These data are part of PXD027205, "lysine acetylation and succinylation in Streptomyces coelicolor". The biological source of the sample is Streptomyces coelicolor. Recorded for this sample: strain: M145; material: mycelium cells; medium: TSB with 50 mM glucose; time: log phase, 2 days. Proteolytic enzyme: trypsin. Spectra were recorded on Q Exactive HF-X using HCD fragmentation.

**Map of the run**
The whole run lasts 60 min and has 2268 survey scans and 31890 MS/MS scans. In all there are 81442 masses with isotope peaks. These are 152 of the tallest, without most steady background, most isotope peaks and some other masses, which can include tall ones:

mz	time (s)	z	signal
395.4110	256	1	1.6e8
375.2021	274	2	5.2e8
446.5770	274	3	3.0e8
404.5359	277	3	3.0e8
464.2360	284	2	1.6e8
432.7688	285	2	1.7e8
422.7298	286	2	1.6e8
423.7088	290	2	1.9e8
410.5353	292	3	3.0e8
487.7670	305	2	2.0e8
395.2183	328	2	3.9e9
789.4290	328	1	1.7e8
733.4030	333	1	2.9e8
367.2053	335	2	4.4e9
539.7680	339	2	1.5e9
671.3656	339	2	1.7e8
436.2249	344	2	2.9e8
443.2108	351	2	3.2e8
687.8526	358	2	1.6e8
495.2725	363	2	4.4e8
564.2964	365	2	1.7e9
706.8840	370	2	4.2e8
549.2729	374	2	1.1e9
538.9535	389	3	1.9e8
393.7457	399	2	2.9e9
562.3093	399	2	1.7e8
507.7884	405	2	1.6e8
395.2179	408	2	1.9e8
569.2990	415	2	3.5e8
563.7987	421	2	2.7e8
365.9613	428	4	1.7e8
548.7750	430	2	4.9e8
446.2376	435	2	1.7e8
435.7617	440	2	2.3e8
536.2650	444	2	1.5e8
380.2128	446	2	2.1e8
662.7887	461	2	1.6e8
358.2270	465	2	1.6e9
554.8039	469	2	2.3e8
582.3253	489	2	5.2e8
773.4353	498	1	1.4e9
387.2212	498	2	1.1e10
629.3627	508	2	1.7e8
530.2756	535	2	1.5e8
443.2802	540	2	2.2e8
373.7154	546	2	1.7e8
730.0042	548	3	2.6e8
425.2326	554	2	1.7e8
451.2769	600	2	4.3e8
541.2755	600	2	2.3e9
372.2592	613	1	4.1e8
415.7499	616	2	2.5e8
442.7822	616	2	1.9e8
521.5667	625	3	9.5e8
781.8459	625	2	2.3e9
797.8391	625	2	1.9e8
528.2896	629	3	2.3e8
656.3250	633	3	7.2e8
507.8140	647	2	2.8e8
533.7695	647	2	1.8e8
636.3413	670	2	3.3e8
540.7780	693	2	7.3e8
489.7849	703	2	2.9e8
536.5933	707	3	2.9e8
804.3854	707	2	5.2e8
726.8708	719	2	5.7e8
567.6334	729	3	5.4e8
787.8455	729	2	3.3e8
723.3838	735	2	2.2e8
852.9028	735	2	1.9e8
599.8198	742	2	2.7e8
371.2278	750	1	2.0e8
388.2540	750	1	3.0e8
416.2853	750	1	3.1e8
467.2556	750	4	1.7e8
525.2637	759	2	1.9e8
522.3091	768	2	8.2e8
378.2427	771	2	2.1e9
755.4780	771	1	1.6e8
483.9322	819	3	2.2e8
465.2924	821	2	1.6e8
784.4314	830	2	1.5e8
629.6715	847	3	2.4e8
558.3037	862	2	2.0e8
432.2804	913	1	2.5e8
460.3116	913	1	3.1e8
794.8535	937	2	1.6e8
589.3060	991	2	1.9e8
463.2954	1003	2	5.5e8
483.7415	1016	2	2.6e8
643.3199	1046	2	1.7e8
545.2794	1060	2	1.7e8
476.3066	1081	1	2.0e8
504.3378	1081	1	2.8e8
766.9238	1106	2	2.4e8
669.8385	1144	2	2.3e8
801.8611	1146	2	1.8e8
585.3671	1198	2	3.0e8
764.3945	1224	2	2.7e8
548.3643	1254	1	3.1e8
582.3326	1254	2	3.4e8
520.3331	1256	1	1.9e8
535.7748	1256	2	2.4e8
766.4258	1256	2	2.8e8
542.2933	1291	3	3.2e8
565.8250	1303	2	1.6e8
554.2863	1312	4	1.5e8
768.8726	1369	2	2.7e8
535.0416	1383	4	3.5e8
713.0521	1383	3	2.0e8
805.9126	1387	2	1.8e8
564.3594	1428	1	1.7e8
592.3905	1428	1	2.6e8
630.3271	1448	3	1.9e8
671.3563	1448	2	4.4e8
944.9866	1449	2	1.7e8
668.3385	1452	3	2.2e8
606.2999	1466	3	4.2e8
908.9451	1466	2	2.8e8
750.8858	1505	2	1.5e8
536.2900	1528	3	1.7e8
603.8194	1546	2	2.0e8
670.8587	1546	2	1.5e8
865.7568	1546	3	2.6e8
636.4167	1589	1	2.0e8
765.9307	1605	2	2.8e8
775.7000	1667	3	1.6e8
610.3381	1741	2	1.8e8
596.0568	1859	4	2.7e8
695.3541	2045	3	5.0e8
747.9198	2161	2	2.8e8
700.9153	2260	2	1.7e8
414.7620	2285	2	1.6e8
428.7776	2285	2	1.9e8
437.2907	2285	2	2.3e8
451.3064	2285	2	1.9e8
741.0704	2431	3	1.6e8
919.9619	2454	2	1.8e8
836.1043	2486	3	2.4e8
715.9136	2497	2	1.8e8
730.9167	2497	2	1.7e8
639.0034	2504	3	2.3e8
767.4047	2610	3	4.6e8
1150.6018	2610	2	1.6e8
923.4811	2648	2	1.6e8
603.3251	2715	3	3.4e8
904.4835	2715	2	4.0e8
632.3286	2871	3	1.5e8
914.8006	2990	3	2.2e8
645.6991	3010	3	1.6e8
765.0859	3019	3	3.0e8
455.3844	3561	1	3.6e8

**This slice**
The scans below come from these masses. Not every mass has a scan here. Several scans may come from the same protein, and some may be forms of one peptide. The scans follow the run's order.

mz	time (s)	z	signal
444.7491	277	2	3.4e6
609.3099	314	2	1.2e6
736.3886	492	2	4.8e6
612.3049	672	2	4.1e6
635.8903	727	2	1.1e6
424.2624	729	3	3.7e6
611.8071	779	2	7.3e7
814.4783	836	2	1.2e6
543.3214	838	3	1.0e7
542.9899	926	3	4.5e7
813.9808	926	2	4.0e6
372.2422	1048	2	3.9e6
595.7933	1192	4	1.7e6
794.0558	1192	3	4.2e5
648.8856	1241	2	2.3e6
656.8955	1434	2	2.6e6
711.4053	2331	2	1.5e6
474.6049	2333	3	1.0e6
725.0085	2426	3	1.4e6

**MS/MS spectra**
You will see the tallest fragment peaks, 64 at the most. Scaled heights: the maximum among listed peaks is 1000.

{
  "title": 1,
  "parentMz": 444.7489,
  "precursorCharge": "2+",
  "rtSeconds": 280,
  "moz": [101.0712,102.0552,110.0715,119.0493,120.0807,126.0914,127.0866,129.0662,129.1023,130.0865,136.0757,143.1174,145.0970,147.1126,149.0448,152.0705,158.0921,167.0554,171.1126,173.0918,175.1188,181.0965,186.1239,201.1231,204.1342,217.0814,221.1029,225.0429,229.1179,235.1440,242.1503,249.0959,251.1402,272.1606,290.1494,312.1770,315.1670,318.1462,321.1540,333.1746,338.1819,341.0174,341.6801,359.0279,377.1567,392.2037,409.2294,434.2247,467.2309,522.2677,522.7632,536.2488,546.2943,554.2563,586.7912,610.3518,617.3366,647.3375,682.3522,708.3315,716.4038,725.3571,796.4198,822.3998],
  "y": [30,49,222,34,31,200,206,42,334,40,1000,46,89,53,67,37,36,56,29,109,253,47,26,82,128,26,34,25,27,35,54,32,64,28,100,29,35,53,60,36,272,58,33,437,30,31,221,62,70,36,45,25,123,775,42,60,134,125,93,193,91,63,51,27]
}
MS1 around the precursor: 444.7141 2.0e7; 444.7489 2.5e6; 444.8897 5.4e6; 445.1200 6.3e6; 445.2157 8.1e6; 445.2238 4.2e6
Fragment assignments:
m/z 175.12: y1
m/z 546.29: y5
m/z 617.34: y6
m/z 716.40: y7
m/z 173.09: b2
m/z 272.16: b3
m/z 158.09: y1-NH3
m/z 145.10: a2
m/z 101.07: immonium Q
Peptide candidates:
- TAVASGVQR - more likely than not

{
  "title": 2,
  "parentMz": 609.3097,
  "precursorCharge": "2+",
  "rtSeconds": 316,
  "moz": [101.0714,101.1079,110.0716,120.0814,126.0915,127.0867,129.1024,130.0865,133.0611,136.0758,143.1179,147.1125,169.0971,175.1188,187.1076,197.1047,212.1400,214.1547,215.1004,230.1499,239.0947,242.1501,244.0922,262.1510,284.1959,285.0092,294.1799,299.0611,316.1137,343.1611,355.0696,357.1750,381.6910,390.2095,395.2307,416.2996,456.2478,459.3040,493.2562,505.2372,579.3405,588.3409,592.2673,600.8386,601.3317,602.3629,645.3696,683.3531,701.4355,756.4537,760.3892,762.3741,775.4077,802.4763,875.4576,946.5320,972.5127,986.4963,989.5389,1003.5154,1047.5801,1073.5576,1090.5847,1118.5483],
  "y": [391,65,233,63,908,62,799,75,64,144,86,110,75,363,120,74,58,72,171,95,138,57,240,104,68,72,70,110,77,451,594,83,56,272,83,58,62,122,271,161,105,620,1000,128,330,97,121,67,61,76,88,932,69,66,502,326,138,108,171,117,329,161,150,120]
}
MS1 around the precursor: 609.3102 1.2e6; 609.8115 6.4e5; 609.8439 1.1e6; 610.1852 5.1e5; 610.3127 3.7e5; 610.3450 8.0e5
Fragment assignments:
m/z 175.12: y1
m/z 262.15: y2
m/z 390.21: y3
m/z 505.24: y4
m/z 592.27: y5
m/z 762.37: y6
m/z 381.69: y6++
m/z 875.46: y7
m/z 1003.52: y8
m/z 1118.55: y9
m/z 215.10: b2
m/z 343.16: b3
m/z 456.25: b4
m/z 986.50: y8-NH3
m/z 493.26: y8-H2O++
m/z 187.11: a2
m/z 357.18: internal DQL
m/z 101.07: immonium Q
m/z 126.09: immonium K(ac)-NH3
m/z 143.12: immonium K(ac)
Peptide candidates:
- VDQLK[Acetyl]SDQSR - almost certain

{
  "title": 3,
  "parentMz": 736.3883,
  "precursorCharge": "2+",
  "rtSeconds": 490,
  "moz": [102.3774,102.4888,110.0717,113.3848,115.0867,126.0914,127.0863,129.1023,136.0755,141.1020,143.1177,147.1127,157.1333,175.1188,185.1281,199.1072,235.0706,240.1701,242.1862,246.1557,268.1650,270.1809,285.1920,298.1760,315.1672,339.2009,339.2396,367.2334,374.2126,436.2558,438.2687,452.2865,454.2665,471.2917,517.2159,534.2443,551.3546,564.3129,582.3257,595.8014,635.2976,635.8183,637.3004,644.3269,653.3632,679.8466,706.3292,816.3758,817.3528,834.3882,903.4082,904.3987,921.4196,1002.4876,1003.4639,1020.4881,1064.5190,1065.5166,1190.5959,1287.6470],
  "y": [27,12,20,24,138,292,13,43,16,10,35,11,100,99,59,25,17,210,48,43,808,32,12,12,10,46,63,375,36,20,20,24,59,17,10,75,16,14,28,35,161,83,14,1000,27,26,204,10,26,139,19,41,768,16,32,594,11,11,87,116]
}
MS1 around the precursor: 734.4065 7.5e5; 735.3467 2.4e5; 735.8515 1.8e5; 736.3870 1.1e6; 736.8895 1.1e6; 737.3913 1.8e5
Fragment assignments:
m/z 175.12: y1
m/z 246.16: y2
m/z 374.21: y3
m/z 534.24: y4
m/z 635.30: y5
m/z 706.33: y6
m/z 834.39: y7
m/z 921.42: y8
m/z 1020.49: y9
m/z 1190.60: y10
m/z 595.80: y10++
m/z 1287.65: y11
m/z 644.33: y11++
m/z 679.85: y12++
m/z 185.13: b2
m/z 452.29: b4
m/z 551.35: b5
m/z 517.22: y4-NH3
m/z 816.38: y7-H2O
m/z 903.41: y8-H2O
m/z 904.40: y8-NH3
m/z 1003.46: y9-NH3
m/z 635.82: y11-NH3++
m/z 157.13: a2
m/z 240.17: internal PK[Acetyl]-CO
m/z 242.19: internal K[Acetyl]V-CO
m/z 268.17: internal PK[Acetyl]
m/z 270.18: internal K[Acetyl]V
m/z 315.17: internal VSQ
m/z 339.20: internal APK[Acetyl]
m/z 367.23: internal PK[Acetyl]V
m/z 438.27: internal APK[Acetyl]V
m/z 454.27: internal PK[Acetyl]VS
m/z 582.33: internal PK[Acetyl]VSQ
m/z 653.36: internal PK[Acetyl]VSQA
m/z 126.09: immonium K(ac)-NH3
m/z 143.12: immonium K(ac)
Peptide candidates:
- LAPK[Acetyl]VSQATC[Carbamidomethyl]QAR - almost certain

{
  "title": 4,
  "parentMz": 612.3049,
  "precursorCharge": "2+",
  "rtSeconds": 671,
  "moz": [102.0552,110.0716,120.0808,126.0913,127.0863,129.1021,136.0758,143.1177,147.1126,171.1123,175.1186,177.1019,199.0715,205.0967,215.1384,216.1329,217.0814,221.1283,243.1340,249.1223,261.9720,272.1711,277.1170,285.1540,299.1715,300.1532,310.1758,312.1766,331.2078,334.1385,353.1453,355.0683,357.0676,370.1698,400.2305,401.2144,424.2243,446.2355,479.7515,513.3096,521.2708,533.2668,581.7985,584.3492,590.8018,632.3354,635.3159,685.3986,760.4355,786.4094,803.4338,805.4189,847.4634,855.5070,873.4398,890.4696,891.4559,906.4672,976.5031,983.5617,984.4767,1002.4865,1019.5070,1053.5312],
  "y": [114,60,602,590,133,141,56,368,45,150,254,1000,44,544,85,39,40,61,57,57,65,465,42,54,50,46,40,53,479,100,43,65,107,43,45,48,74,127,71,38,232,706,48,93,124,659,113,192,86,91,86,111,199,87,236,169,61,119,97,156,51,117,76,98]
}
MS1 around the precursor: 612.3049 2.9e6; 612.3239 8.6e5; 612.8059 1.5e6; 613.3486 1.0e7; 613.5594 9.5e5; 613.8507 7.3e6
Fragment assignments:
m/z 175.12: y1
m/z 331.21: y3
m/z 446.24: y4
m/z 533.27: y5
m/z 632.34: y6
m/z 803.43: y7
m/z 890.47: y8
m/z 1019.51: y9
m/z 205.10: b2
m/z 334.14: b3
m/z 786.41: y7-NH3
m/z 873.44: y8-NH3
m/z 1002.49: y9-NH3
m/z 177.10: a2
m/z 199.07: internal ES-H2O
m/z 217.08: internal ES
m/z 249.12: internal FE-CO
m/z 277.12: internal FE
m/z 102.06: immonium E
m/z 120.08: immonium F
Peptide candidates:
- GFESK[Carbamyl]VSDGVR - highly likely

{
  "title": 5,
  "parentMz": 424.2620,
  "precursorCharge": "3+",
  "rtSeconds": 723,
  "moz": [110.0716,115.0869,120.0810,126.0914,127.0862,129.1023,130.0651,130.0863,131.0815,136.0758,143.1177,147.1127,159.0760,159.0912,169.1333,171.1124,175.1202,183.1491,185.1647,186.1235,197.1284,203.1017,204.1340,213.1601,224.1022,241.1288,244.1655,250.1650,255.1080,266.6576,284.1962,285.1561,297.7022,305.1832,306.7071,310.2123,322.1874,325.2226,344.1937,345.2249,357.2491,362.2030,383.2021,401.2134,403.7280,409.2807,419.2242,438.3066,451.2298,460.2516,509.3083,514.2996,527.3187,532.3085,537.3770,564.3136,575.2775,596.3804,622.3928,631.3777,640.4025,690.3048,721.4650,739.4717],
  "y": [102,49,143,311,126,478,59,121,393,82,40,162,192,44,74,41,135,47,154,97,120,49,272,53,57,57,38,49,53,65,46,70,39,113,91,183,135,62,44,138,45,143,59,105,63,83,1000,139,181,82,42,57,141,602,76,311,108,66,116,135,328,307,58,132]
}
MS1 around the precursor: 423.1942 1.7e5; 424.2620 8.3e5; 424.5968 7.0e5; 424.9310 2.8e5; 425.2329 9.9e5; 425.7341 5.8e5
Fragment assignments:
m/z 147.11: y1
m/z 204.13: y2
m/z 305.18: y3
m/z 362.20: y4
m/z 419.22: y5
m/z 532.31: y6
m/z 266.66: y6++
m/z 631.38: y7
m/z 203.10: b2
m/z 527.32: b5
m/z 640.40: b6
m/z 739.47: b7
m/z 129.10: y1-H2O
m/z 130.09: y1-NH3
m/z 186.12: y2-H2O
m/z 344.19: y4-H2O
m/z 401.21: y5-H2O
m/z 514.30: y6-H2O
m/z 509.31: b5-H2O
m/z 622.39: b6-H2O
m/z 721.47: b7-H2O
m/z 131.08: internal GT-CO
m/z 143.12: internal IG-CO
m/z 159.08: internal GT
m/z 169.13: internal PV-CO
m/z 171.11: internal IG
m/z 185.16: internal VL-CO
m/z 197.13: internal PV
m/z 213.16: internal VL
m/z 310.21: internal PVL
m/z 325.22: internal KPV
m/z 409.28: internal PVLV
m/z 438.31: internal KPVL
Peptide candidates:
- TTKPVLVIGGTGK - almost certain

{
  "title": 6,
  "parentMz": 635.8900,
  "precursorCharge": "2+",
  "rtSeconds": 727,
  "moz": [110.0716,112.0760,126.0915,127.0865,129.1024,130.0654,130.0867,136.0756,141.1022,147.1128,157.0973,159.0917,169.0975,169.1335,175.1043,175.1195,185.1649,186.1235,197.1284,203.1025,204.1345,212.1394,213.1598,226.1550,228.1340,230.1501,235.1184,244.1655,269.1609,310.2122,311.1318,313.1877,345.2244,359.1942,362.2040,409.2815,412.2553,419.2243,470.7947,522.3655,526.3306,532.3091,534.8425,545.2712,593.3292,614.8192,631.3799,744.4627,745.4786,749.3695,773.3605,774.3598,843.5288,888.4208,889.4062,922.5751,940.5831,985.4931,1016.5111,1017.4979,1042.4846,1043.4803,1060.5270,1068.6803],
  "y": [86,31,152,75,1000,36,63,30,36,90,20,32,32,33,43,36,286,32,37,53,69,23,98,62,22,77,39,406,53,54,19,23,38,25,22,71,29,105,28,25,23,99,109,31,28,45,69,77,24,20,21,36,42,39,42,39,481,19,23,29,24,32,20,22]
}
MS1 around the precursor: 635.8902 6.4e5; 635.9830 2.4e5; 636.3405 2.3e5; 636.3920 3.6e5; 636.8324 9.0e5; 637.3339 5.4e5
Same neutral mass as scan 5, in a different charge state and at about the same time. Shared peaks include scan 5's b2, y1, y2, y4, y5, y6 and y7.
Fragment assignments:
m/z 147.11: y1
m/z 204.13: y2
m/z 362.20: y4
m/z 419.22: y5
m/z 532.31: y6
m/z 631.38: y7
m/z 744.46: y8
m/z 843.53: y9
m/z 940.58: y10
m/z 470.79: y10++
m/z 1068.68: y11
m/z 534.84: y11++
m/z 203.10: b2
m/z 129.10: y1-H2O
m/z 130.09: y1-NH3
m/z 186.12: y2-H2O
m/z 922.58: y10-H2O
m/z 526.33: y11-NH3++
m/z 313.19: b3-H2O
m/z 228.13: internal IGG
m/z 310.21: internal PVL
m/z 409.28: internal PVLV
m/z 522.37: internal PVLVI
Peptide candidates:
- TTKPVLVIGGTGK - almost certain

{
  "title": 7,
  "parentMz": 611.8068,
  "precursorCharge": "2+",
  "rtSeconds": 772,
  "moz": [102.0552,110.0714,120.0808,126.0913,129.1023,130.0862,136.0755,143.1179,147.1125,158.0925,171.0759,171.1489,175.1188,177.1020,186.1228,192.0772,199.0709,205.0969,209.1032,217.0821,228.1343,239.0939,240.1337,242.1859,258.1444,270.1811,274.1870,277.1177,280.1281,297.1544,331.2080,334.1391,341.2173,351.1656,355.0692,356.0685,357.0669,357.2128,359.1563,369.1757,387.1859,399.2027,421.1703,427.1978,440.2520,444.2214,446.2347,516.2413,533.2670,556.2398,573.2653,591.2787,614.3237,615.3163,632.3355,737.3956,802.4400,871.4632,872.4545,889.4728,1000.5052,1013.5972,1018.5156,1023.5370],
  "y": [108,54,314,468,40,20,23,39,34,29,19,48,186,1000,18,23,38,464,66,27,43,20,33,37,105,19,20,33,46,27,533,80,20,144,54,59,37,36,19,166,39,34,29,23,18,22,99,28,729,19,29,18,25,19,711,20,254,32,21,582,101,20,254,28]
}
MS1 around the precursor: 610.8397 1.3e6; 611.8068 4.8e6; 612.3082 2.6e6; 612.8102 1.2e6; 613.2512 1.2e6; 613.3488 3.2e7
Compared with scan 4, the neutral mass is about 1.00 Da lighter. The peaks in common include that scan's b2, b3, y1, y3, y4, y5 and y6. Shifted by that mass: scan 4's y7 to 802.44, y8 to 889.47, y9 to 1018.52.
Fragment assignments:
m/z 175.12: y1
m/z 274.19: y2
m/z 331.21: y3
m/z 446.23: y4
m/z 533.27: y5
m/z 632.34: y6
m/z 802.44: y7
m/z 889.47: y8
m/z 1018.52: y9
m/z 205.10: b2
m/z 334.14: b3
m/z 421.17: b4
m/z 591.28: b5
m/z 158.09: y1-NH3
m/z 516.24: y5-NH3
m/z 614.32: y6-H2O
m/z 871.46: y8-H2O
m/z 1000.51: y9-H2O
m/z 573.27: b5-H2O
m/z 177.10: a2
m/z 199.07: internal ES-H2O
m/z 217.08: internal ES
m/z 240.13: internal SK[Acetyl]-H2O
m/z 242.19: internal K[Acetyl]V-CO
m/z 258.14: internal SK[Acetyl]
m/z 270.18: internal K[Acetyl]V
m/z 277.12: internal FE
m/z 357.21: internal SK[Acetyl]V
m/z 359.16: internal VSDG
m/z 369.18: internal ESK[Acetyl]-H2O
m/z 387.19: internal ESK[Acetyl]
m/z 102.06: immonium E
m/z 120.08: immonium F
m/z 126.09: immonium K(ac)-NH3
m/z 143.12: immonium K(ac)
Peptide candidates:
- GFESK[Acetyl]VSDGVR - almost certain

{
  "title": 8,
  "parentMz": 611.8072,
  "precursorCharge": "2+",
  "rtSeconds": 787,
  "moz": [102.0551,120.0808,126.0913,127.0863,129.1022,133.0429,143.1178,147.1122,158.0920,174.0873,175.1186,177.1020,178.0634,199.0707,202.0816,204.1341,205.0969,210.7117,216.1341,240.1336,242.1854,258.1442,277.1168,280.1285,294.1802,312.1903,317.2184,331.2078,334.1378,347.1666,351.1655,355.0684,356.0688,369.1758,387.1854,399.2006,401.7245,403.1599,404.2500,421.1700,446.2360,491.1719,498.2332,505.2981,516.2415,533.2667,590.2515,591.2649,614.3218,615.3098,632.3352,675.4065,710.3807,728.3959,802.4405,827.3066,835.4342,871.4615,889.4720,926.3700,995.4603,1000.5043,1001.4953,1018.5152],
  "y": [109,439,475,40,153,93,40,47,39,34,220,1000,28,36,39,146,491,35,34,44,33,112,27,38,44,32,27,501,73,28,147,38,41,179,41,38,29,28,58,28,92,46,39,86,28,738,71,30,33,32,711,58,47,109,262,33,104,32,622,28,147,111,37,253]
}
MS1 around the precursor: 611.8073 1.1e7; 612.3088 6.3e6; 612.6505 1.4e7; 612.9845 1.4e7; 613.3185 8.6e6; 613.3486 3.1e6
The same precursor as scan 7 and at about the same time. The peaks in common include scan 7's y1, y3, y4, y5, y6, y7, y8 and y9.
Fragment assignments:
m/z 175.12: y1
m/z 331.21: y3
m/z 446.24: y4
m/z 533.27: y5
m/z 632.34: y6
m/z 802.44: y7
m/z 401.72: y7++
m/z 889.47: y8
m/z 1018.52: y9
m/z 205.10: b2
m/z 334.14: b3
m/z 421.17: b4
m/z 158.09: y1-NH3
m/z 516.24: y5-NH3
m/z 614.32: y6-H2O
m/z 615.31: y6-NH3
m/z 871.46: y8-H2O
m/z 1000.50: y9-H2O
m/z 1001.50: y9-NH3
m/z 403.16: b4-H2O
m/z 177.10: a2
m/z 240.13: internal SK[Acetyl]-H2O
m/z 258.14: internal SK[Acetyl]
m/z 277.12: internal FE
m/z 369.18: internal ESK[Acetyl]-H2O
m/z 387.19: internal ESK[Acetyl]
m/z 102.06: immonium E
m/z 120.08: immonium F
m/z 126.09: immonium K(ac)-NH3
m/z 143.12: immonium K(ac)
Peptide candidates:
- GFESK[Acetyl]VSDGVR - almost certain

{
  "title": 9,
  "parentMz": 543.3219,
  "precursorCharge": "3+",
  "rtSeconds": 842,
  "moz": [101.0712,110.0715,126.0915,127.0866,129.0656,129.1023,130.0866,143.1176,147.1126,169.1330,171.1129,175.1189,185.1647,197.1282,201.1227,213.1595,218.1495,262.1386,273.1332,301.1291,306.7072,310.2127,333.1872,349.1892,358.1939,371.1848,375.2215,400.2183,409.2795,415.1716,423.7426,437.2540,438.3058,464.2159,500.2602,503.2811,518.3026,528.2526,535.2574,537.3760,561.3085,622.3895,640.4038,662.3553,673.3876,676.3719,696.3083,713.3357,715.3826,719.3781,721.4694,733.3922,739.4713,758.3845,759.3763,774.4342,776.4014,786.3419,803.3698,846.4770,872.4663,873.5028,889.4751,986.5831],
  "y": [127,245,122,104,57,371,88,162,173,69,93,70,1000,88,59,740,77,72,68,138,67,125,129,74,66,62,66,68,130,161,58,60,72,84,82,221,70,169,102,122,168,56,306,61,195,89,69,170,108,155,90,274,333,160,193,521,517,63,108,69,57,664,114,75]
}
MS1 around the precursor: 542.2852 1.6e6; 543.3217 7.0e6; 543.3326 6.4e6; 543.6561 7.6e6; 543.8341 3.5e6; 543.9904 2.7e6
Relative to scan 6, the neutral mass is about 357.18 Da heavier. Shifted by that mass: scan 6's y2 to 561.31 (y5 here), y4 to 719.38 (y7 here), y5 to 776.40 (y8 here), y6 to 889.48 (y9 here).
Fragment assignments:
m/z 175.12: y1
m/z 333.19: y3
m/z 561.31: y5
m/z 662.36: y6
m/z 719.38: y7
m/z 776.40: y8
m/z 889.48: y9
m/z 640.40: b6
m/z 739.47: b7
m/z 758.38: y8-H2O
m/z 759.38: y8-NH3
m/z 872.47: y9-NH3
m/z 622.39: b6-H2O
m/z 310.21: internal PVL
m/z 409.28: internal PVLV
m/z 438.31: internal KPVL
Peptide candidates:
- TTKPVLVIGGTGK[Carbamyl]TGR - highly likely

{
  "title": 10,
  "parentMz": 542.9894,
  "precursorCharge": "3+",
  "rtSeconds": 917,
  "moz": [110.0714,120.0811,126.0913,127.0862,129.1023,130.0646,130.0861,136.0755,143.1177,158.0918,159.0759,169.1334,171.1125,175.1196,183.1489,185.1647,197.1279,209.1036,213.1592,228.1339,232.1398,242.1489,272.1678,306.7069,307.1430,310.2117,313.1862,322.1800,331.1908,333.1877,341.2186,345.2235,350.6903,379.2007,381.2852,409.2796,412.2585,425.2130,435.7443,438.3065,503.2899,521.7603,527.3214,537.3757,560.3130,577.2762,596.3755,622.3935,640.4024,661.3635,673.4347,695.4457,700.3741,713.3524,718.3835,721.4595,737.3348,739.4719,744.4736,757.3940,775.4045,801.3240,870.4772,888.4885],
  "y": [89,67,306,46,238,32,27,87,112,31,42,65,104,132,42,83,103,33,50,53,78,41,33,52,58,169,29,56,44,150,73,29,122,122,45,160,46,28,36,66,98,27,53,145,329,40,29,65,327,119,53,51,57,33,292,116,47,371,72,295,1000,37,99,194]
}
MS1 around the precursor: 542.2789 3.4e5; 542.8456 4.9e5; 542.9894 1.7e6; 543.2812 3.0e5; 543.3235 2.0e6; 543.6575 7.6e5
Relative to scan 9, the neutral mass is about 1.00 Da lighter. Shared peaks include that scan's b6, b7, y1 and y3. Moved by the same mass: that scan's y5 to 560.31, y6 to 661.36, y7 to 718.38, y8 to 775.40, y9 to 888.49.
Fragment assignments:
m/z 175.12: y1
m/z 232.14: y2
m/z 333.19: y3
m/z 503.29: y4
m/z 560.31: y5
m/z 661.36: y6
m/z 718.38: y7
m/z 775.40: y8
m/z 888.49: y9
m/z 527.32: b5
m/z 640.40: b6
m/z 739.47: b7
m/z 158.09: y1-NH3
m/z 322.18: y6-H2O++
m/z 700.37: y7-H2O
m/z 350.69: y7-H2O++
m/z 757.39: y8-H2O
m/z 379.20: y8-H2O++
m/z 870.48: y9-H2O
m/z 435.74: y9-H2O++
m/z 313.19: b3-H2O
m/z 622.39: b6-H2O
m/z 721.46: b7-H2O
m/z 159.08: internal GT
m/z 169.13: internal PV-CO
m/z 171.11: internal IG
m/z 185.16: internal VL-CO
m/z 197.13: internal PV
m/z 213.16: internal VL
m/z 228.13: internal GK[Acetyl]
m/z 310.21: internal PVL
m/z 409.28: internal PVLV
m/z 438.31: internal KPVL
m/z 126.09: immonium K(ac)-NH3
m/z 143.12: immonium K(ac)
Peptide candidates:
- TTKPVLVIGGTGK[Acetyl]TGR - almost certain

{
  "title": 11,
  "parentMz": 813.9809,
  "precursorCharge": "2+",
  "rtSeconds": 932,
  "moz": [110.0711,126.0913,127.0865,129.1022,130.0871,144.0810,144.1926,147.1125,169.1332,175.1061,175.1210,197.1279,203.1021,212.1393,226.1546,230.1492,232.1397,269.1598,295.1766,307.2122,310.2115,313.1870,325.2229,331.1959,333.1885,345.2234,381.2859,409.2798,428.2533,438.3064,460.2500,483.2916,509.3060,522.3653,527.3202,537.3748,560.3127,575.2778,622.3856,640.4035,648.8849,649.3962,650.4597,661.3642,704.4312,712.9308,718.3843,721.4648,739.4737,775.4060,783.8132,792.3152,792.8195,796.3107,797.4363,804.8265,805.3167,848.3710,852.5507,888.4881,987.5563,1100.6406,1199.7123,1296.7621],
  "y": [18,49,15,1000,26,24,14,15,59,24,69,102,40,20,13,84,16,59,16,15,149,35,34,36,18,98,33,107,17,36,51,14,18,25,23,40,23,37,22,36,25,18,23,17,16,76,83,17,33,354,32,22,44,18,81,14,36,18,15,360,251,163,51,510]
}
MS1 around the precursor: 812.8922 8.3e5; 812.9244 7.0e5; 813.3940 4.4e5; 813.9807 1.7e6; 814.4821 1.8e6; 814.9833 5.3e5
The same neutral mass as scan 10, at another charge and at about the same time. Recurring here: scan 10's y1, y2, y3, y5, y6, y7, y8 and y9.
Fragment assignments:
m/z 175.12: y1
m/z 232.14: y2
m/z 333.19: y3
m/z 560.31: y5
m/z 661.36: y6
m/z 718.38: y7
m/z 775.41: y8
m/z 888.49: y9
m/z 987.56: y10
m/z 1100.64: y11
m/z 1199.71: y12
m/z 1296.76: y13
m/z 648.88: y13++
m/z 712.93: y14++
m/z 203.10: b2
m/z 331.20: b3
m/z 428.25: b4
m/z 527.32: b5
m/z 640.40: b6
m/z 739.47: b7
m/z 852.55: b8
m/z 313.19: b3-H2O
m/z 509.31: b5-H2O
m/z 622.39: b6-H2O
m/z 721.46: b7-H2O
m/z 175.11: a2
m/z 169.13: internal PV-CO
m/z 197.13: internal PV
m/z 212.14: internal TK-H2O
m/z 226.15: internal KP
m/z 230.15: internal TK
m/z 310.21: internal PVL
m/z 325.22: internal KPV
m/z 409.28: internal PVLV
m/z 438.31: internal KPVL
m/z 522.37: internal PVLVI
m/z 126.09: immonium K(ac)-NH3
Peptide candidates:
- TTKPVLVIGGTGK[Acetyl]TGR - almost certain

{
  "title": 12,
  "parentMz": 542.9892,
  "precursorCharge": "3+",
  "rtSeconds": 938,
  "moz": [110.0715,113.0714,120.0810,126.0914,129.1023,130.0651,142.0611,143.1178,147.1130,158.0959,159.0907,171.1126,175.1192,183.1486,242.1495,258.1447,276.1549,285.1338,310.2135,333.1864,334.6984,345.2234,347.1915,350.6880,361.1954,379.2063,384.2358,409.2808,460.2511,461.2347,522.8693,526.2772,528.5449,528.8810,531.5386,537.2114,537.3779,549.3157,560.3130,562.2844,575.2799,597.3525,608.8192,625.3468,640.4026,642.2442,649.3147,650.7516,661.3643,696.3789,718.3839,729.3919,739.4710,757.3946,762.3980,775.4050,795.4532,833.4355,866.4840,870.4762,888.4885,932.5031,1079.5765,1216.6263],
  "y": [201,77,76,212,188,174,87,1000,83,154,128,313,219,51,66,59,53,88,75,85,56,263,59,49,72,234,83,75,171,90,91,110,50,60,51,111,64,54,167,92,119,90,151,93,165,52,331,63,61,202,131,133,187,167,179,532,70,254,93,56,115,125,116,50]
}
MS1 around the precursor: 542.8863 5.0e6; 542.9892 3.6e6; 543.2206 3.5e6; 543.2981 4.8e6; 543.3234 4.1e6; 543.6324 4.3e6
The same precursor as scan 10 and at about the same time. The peaks in common include that scan's b7, y1, y3, y5, y6, y7, y8 and y9.
Fragment assignments:
m/z 175.12: y1
m/z 333.19: y3
m/z 560.31: y5
m/z 661.36: y6
m/z 718.38: y7
m/z 775.41: y8
m/z 888.49: y9
m/z 640.40: b6
m/z 739.47: b7
m/z 350.69: y7-H2O++
m/z 757.39: y8-H2O
m/z 870.48: y9-H2O
m/z 310.21: internal PVL
m/z 409.28: internal PVLV
m/z 126.09: immonium K(ac)-NH3
m/z 143.12: immonium K(ac)
Peptide candidates:
- TTKPVLVIGGTGK[Acetyl]TGR - almost certain

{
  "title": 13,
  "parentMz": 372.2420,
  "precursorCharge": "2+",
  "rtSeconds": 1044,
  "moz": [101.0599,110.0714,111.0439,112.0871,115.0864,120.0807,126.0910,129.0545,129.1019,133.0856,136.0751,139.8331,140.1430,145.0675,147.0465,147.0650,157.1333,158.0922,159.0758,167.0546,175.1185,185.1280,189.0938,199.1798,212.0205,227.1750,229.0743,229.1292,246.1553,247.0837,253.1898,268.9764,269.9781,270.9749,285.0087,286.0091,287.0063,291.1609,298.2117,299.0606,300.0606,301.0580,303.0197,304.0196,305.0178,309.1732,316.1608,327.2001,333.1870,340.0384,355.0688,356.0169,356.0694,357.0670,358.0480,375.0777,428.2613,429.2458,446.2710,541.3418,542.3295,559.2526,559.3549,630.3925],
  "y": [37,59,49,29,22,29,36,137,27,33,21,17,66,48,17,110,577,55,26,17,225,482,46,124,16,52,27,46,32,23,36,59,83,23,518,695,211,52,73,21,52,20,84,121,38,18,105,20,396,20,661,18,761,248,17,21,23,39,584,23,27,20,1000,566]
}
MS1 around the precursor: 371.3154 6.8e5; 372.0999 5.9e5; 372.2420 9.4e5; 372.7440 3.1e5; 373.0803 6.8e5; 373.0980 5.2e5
Fragment assignments:
m/z 175.12: y1
m/z 246.16: y2
m/z 333.19: y3
m/z 446.27: y4
m/z 559.35: y5
m/z 630.39: y6
m/z 185.13: b2
m/z 298.21: b3
m/z 158.09: y1-NH3
m/z 229.13: y2-NH3
m/z 316.16: y3-NH3
m/z 428.26: y4-H2O
m/z 429.25: y4-NH3
m/z 541.34: y5-H2O
m/z 542.33: y5-NH3
m/z 157.13: a2
m/z 159.08: internal SA
m/z 199.18: internal LL-CO
m/z 227.18: internal LL
m/z 112.09: immonium R-NH3
Peptide candidates:
- LALLSAR - highly likely

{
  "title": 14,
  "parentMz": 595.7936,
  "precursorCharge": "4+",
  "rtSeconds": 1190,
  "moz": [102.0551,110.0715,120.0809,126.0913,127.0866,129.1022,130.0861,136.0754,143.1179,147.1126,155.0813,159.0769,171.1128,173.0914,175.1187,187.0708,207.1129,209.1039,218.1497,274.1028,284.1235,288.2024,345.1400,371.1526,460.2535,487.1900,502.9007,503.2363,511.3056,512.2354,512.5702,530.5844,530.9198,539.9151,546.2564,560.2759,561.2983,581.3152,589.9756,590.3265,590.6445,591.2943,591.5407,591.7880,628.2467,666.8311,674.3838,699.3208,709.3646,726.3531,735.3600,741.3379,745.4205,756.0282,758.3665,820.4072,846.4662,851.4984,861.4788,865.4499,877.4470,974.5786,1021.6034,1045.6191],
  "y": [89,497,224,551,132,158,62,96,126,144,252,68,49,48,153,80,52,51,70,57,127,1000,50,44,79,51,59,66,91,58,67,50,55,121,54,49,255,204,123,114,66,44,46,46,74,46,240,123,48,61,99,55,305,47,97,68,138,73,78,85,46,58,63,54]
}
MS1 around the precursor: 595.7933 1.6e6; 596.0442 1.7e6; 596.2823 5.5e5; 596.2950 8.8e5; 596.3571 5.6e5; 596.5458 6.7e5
Fragment assignments:
m/z 175.12: y1
m/z 288.20: y2
m/z 460.25: y4
m/z 561.30: y5
m/z 674.38: y6
m/z 745.42: y7
m/z 846.47: y8
m/z 666.83: y12++
m/z 735.36: y13++
m/z 820.41: y14++
m/z 155.08: b2
m/z 284.12: b3
m/z 371.15: b4
m/z 741.34: b8
m/z 560.28: b11++
m/z 699.32: b13++
m/z 512.24: b14+++
m/z 726.35: y13-H2O++
m/z 127.09: a2
m/z 591.29: p-H2O++++
m/z 591.54: p-NH3++++
m/z 159.08: internal TG
m/z 173.09: internal TA
m/z 187.07: internal GE
m/z 209.10: internal HA
m/z 274.10: internal GES
m/z 345.14: internal ESGA
m/z 487.19: internal HAYD
m/z 102.06: immonium E
m/z 110.07: immonium H
m/z 126.09: immonium K(ac)-NH3
m/z 136.08: immonium Y
m/z 143.12: immonium K(ac)
m/z 512.57: b14+++ isotope
m/z 591.79: p-NH3++++ isotope
Peptide candidates:
- PGESGAELK[Acetyl]HAYDHTALTGDLR - almost certain

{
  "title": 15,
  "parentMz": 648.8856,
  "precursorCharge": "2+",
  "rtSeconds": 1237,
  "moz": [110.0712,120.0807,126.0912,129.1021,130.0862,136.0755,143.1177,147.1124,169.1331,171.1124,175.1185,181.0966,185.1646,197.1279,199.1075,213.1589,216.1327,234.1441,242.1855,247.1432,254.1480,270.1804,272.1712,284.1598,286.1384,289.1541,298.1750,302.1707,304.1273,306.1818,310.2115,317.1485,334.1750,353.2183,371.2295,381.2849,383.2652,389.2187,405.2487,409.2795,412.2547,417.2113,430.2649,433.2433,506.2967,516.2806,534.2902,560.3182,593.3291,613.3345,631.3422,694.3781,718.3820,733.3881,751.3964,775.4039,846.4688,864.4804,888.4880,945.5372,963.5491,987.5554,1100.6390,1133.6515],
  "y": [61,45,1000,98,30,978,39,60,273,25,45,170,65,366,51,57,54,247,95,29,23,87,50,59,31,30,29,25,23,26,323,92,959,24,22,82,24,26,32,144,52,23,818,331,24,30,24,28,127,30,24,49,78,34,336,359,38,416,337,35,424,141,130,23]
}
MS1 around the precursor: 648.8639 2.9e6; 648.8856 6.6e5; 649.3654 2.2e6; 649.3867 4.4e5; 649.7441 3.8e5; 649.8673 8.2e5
Compared with scan 12, this peptide measures about 330.19 Da lighter. Shared peaks include scan 12's y1, y5, y7, y8 and y9. Shifted by that mass: scan 12's b6 to 310.21 (b3 here), b7 to 409.28 (b4 here).
Fragment assignments:
m/z 175.12: y1
m/z 560.32: y5
m/z 718.38: y7
m/z 775.40: y8
m/z 888.49: y9
m/z 987.56: y10
m/z 1100.64: y11
m/z 197.13: b2
m/z 310.21: b3
m/z 409.28: b4
m/z 169.13: a2
m/z 381.28: a4
m/z 270.18: internal VIG
m/z 383.27: internal LVIG
m/z 126.09: immonium K(ac)-NH3
m/z 143.12: immonium K(ac)
Peptide candidates:
- PVLVIGGTGK[Acetyl]TGR - almost certain

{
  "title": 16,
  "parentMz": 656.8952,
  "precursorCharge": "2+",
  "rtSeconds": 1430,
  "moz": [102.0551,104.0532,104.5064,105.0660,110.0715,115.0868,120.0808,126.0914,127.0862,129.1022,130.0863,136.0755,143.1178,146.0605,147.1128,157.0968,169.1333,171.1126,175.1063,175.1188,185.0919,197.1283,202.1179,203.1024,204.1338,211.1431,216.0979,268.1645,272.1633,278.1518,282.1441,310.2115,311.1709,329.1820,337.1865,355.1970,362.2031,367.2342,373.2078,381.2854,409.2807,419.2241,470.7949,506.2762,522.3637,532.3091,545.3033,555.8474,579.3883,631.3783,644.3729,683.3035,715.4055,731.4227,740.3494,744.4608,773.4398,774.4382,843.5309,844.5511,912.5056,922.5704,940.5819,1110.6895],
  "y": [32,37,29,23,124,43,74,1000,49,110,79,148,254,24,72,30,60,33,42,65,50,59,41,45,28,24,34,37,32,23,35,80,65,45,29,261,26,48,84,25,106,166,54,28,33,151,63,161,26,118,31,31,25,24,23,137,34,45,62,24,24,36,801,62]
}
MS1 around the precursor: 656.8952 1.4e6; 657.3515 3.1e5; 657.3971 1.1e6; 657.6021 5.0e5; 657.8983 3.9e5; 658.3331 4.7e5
Relative to scan 6, this peptide measures about 42.01 Da heavier. Shared peaks include that scan's y4, y5, y6, y7, y8, y9, y10 and y10++. Moved by the same mass, divided by the ion's charge: that scan's y11 to 1110.69, y11++ to 555.85.
Fragment assignments:
m/z 147.11: y1
m/z 204.13: y2
m/z 362.20: y4
m/z 419.22: y5
m/z 532.31: y6
m/z 631.38: y7
m/z 744.46: y8
m/z 843.53: y9
m/z 940.58: y10
m/z 470.79: y10++
m/z 1110.69: y11
m/z 555.85: y11++
m/z 203.10: b2
m/z 373.21: b3
m/z 129.10: y1-H2O
m/z 130.09: y1-NH3
m/z 922.57: y10-H2O
m/z 185.09: b2-H2O
m/z 355.20: b3-H2O
m/z 175.11: a2
m/z 169.13: internal PV-CO
m/z 171.11: internal IG
m/z 197.13: internal PV
m/z 216.10: internal GGT
m/z 268.16: internal K[Acetyl]P
m/z 310.21: internal PVL
m/z 329.18: internal IGGT
m/z 367.23: internal K[Acetyl]PV
m/z 409.28: internal PVLV
m/z 522.36: internal PVLVI
m/z 579.39: internal PVLVIG
m/z 126.09: immonium K(ac)-NH3
m/z 143.12: immonium K(ac)
Peptide candidates:
- TTK[Acetyl]PVLVIGGTGK - almost certain

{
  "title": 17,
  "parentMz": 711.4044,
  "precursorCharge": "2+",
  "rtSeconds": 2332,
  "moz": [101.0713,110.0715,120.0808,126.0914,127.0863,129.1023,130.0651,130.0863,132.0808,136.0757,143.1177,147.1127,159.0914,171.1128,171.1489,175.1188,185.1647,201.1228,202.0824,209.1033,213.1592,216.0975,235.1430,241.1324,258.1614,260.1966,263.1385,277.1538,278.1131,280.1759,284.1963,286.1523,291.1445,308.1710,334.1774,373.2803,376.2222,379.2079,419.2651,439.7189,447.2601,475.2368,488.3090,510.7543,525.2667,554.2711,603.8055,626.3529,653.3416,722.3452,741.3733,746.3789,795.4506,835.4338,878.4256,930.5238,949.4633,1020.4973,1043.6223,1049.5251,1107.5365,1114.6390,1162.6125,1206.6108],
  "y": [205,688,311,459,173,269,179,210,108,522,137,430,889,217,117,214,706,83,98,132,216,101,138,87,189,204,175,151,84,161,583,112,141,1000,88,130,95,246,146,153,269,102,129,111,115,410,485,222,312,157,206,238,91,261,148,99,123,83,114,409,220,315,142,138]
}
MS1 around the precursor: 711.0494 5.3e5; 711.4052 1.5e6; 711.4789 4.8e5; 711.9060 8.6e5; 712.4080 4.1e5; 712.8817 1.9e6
Fragment assignments:
m/z 147.11: y1
m/z 260.20: y2
m/z 373.28: y3
m/z 488.31: y4
m/z 930.52: y8
m/z 1114.64: y10
m/z 626.35: y11++
m/z 308.17: b2
m/z 379.21: b3
m/z 722.35: b6
m/z 835.43: b7
m/z 1049.53: b9
m/z 525.27: b9++
m/z 1162.61: b10
m/z 129.10: y1-H2O
m/z 130.09: y1-NH3
m/z 291.14: b2-NH3
m/z 143.12: a1
m/z 280.18: a2
m/z 110.07: immonium H
m/z 126.09: immonium K(ac)-NH3
Peptide candidates:
- K[Acetyl]HALDDLVDLIK - almost certain

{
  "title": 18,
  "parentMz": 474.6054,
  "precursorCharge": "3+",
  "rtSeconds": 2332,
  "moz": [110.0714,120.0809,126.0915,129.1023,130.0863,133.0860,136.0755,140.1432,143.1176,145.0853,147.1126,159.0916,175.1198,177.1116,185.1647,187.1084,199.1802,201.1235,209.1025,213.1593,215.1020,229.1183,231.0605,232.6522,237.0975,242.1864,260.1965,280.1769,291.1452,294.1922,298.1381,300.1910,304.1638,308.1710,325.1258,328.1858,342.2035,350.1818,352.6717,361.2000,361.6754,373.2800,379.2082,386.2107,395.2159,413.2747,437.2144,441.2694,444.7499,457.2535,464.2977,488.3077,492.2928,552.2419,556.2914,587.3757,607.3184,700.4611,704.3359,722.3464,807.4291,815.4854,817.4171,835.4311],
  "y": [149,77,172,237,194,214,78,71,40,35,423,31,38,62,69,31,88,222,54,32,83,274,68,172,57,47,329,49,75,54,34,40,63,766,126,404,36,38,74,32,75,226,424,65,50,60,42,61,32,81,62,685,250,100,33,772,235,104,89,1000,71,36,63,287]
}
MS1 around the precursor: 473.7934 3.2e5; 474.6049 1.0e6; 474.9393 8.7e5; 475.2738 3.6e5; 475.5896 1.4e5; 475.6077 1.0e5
Same neutral mass as scan 17, in a different charge state and at about the same time. Shared peaks include that scan's b2, b3, b6, b7, y1, y2, y3 and y4.
Fragment assignments:
m/z 147.11: y1
m/z 260.20: y2
m/z 373.28: y3
m/z 488.31: y4
m/z 587.38: y5
m/z 294.19: y5++
m/z 700.46: y6
m/z 815.49: y7
m/z 308.17: b2
m/z 379.21: b3
m/z 492.29: b4
m/z 607.32: b5
m/z 304.16: b5++
m/z 722.35: b6
m/z 361.68: b6++
m/z 835.43: b7
m/z 129.10: y1-H2O
m/z 130.09: y1-NH3
m/z 242.19: y2-H2O
m/z 291.15: b2-NH3
m/z 361.20: b3-H2O
m/z 704.34: b6-H2O
m/z 352.67: b6-H2O++
m/z 817.42: b7-H2O
m/z 143.12: a1
m/z 280.18: a2
m/z 464.30: a4
m/z 807.43: a7
m/z 185.16: internal LV-CO
m/z 187.11: internal VD-CO
m/z 201.12: internal LD-CO
m/z 209.10: internal HA
m/z 213.16: internal LV
m/z 215.10: internal VD
m/z 229.12: internal LD
m/z 231.06: internal DD
m/z 328.19: internal DLV
m/z 342.20: internal DLI
m/z 437.21: internal HALD
m/z 441.27: internal LVDL
m/z 110.07: immonium H
m/z 126.09: immonium K(ac)-NH3
Peptide candidates:
- K[Acetyl]HALDDLVDLIK - almost certain

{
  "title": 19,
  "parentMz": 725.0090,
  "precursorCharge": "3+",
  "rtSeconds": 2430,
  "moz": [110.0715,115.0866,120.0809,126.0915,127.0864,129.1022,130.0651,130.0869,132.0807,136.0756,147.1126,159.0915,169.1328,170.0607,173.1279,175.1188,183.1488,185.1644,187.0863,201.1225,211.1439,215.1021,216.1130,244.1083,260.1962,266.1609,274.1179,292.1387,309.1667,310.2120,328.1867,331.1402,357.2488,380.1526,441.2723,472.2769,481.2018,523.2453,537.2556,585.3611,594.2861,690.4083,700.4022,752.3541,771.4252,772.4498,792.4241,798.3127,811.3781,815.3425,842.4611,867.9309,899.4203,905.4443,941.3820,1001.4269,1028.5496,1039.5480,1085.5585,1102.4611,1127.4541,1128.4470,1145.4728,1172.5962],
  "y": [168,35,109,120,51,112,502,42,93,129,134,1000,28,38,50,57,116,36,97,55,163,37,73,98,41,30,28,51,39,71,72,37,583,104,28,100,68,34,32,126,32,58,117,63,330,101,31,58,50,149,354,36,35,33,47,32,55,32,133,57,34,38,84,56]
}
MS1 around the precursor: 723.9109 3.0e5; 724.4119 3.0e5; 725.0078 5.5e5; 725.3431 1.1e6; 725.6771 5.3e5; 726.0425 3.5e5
Fragment assignments:
m/z 147.11: y1
m/z 260.20: y2
m/z 357.25: y3
m/z 472.28: y4
m/z 585.36: y5
m/z 771.43: y7
m/z 842.46: y8
m/z 1028.55: y9
m/z 1085.56: y10
m/z 1172.60: y11
m/z 309.17: b2
m/z 537.26: b4
m/z 815.34: b6
m/z 1001.43: b7
m/z 1145.47: b9
m/z 129.10: y1-H2O
m/z 130.09: y1-NH3
m/z 292.14: b2-NH3
m/z 798.31: b6-NH3
m/z 1127.45: b9-H2O
m/z 1128.45: b9-NH3
m/z 183.15: internal PL-CO
m/z 211.14: internal PL
m/z 216.11: internal GW-CO
m/z 244.11: internal GW
m/z 274.12: internal WS
m/z 331.14: internal WSG
m/z 110.07: immonium H
m/z 136.08: immonium Y
m/z 159.09: immonium W
Peptide candidates:
- K[Carbamyl]HNNYDWSGWAADLDPLK - highly likely

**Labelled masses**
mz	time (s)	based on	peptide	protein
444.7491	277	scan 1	TAVASGVQR (uncertain)	NAD(P)-binding domain-containing protein (Q93S06), if the peptide is right
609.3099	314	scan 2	VDQLK[Acetyl]SDQSR	KRT1 of Homo sapiens (or a close relative), a contaminant
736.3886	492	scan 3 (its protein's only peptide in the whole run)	LAPK[Acetyl]VSQATC[Carbamidomethyl]QAR	Regulatory protein (Q9XA07) (rests on one peptide)
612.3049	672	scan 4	GFESK[Carbamyl]VSDGVR	NAD(P)-binding domain-containing protein (Q93S06)
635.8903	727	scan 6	TTKPVLVIGGTGK	NAD(P)-binding domain-containing protein (Q93S06)
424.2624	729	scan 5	TTKPVLVIGGTGK	NAD(P)-binding domain-containing protein (Q93S06)
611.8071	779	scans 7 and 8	GFESK[Acetyl]VSDGVR	NAD(P)-binding domain-containing protein (Q93S06)
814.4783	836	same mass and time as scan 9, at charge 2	TTKPVLVIGGTGK[Carbamyl]TGR	NAD(P)-binding domain-containing protein (Q93S06)
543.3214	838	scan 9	TTKPVLVIGGTGK[Carbamyl]TGR	NAD(P)-binding domain-containing protein (Q93S06)
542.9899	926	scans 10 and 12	TTKPVLVIGGTGK[Acetyl]TGR	NAD(P)-binding domain-containing protein (Q93S06)
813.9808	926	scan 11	TTKPVLVIGGTGK[Acetyl]TGR	NAD(P)-binding domain-containing protein (Q93S06)
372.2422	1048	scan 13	LALLSAR	NAD(P)-binding domain-containing protein (Q93S06)
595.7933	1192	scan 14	PGESGAELK[Acetyl]HAYDHTALTGDLR	Glycosyltransferase (Q8CJZ1)
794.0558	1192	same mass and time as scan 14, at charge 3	PGESGAELK[Acetyl]HAYDHTALTGDLR	Glycosyltransferase (Q8CJZ1)
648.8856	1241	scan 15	PVLVIGGTGK[Acetyl]TGR	NAD(P)-binding domain-containing protein (Q93S06)
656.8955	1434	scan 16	TTK[Acetyl]PVLVIGGTGK	NAD(P)-binding domain-containing protein (Q93S06)
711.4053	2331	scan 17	K[Acetyl]HALDDLVDLIK	Glycosyltransferase (Q8CJZ1)
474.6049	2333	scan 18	K[Acetyl]HALDDLVDLIK	Glycosyltransferase (Q8CJZ1)
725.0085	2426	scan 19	K[Carbamyl]HNNYDWSGWAADLDPLK	Glycosyltransferase (Q8CJZ1)

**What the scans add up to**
- Scans 4, 5, 6, 7, 8, 9, 10, 11, 12, 13, 15 and 16: 5 peptides of NAD(P)-binding domain-containing protein (SCO6283, Q93S06). These scans cover residues 2-17, 85-91 and 246-256 of its 281 residues. Scan 1 may belong here too.
- Scans 14, 17, 18 and 19: 3 peptides of Glycosyltransferase (SCO2590, Q8CJZ1). These scans cover residues 248-269, 318-329 and 439-456 of its 1197 residues.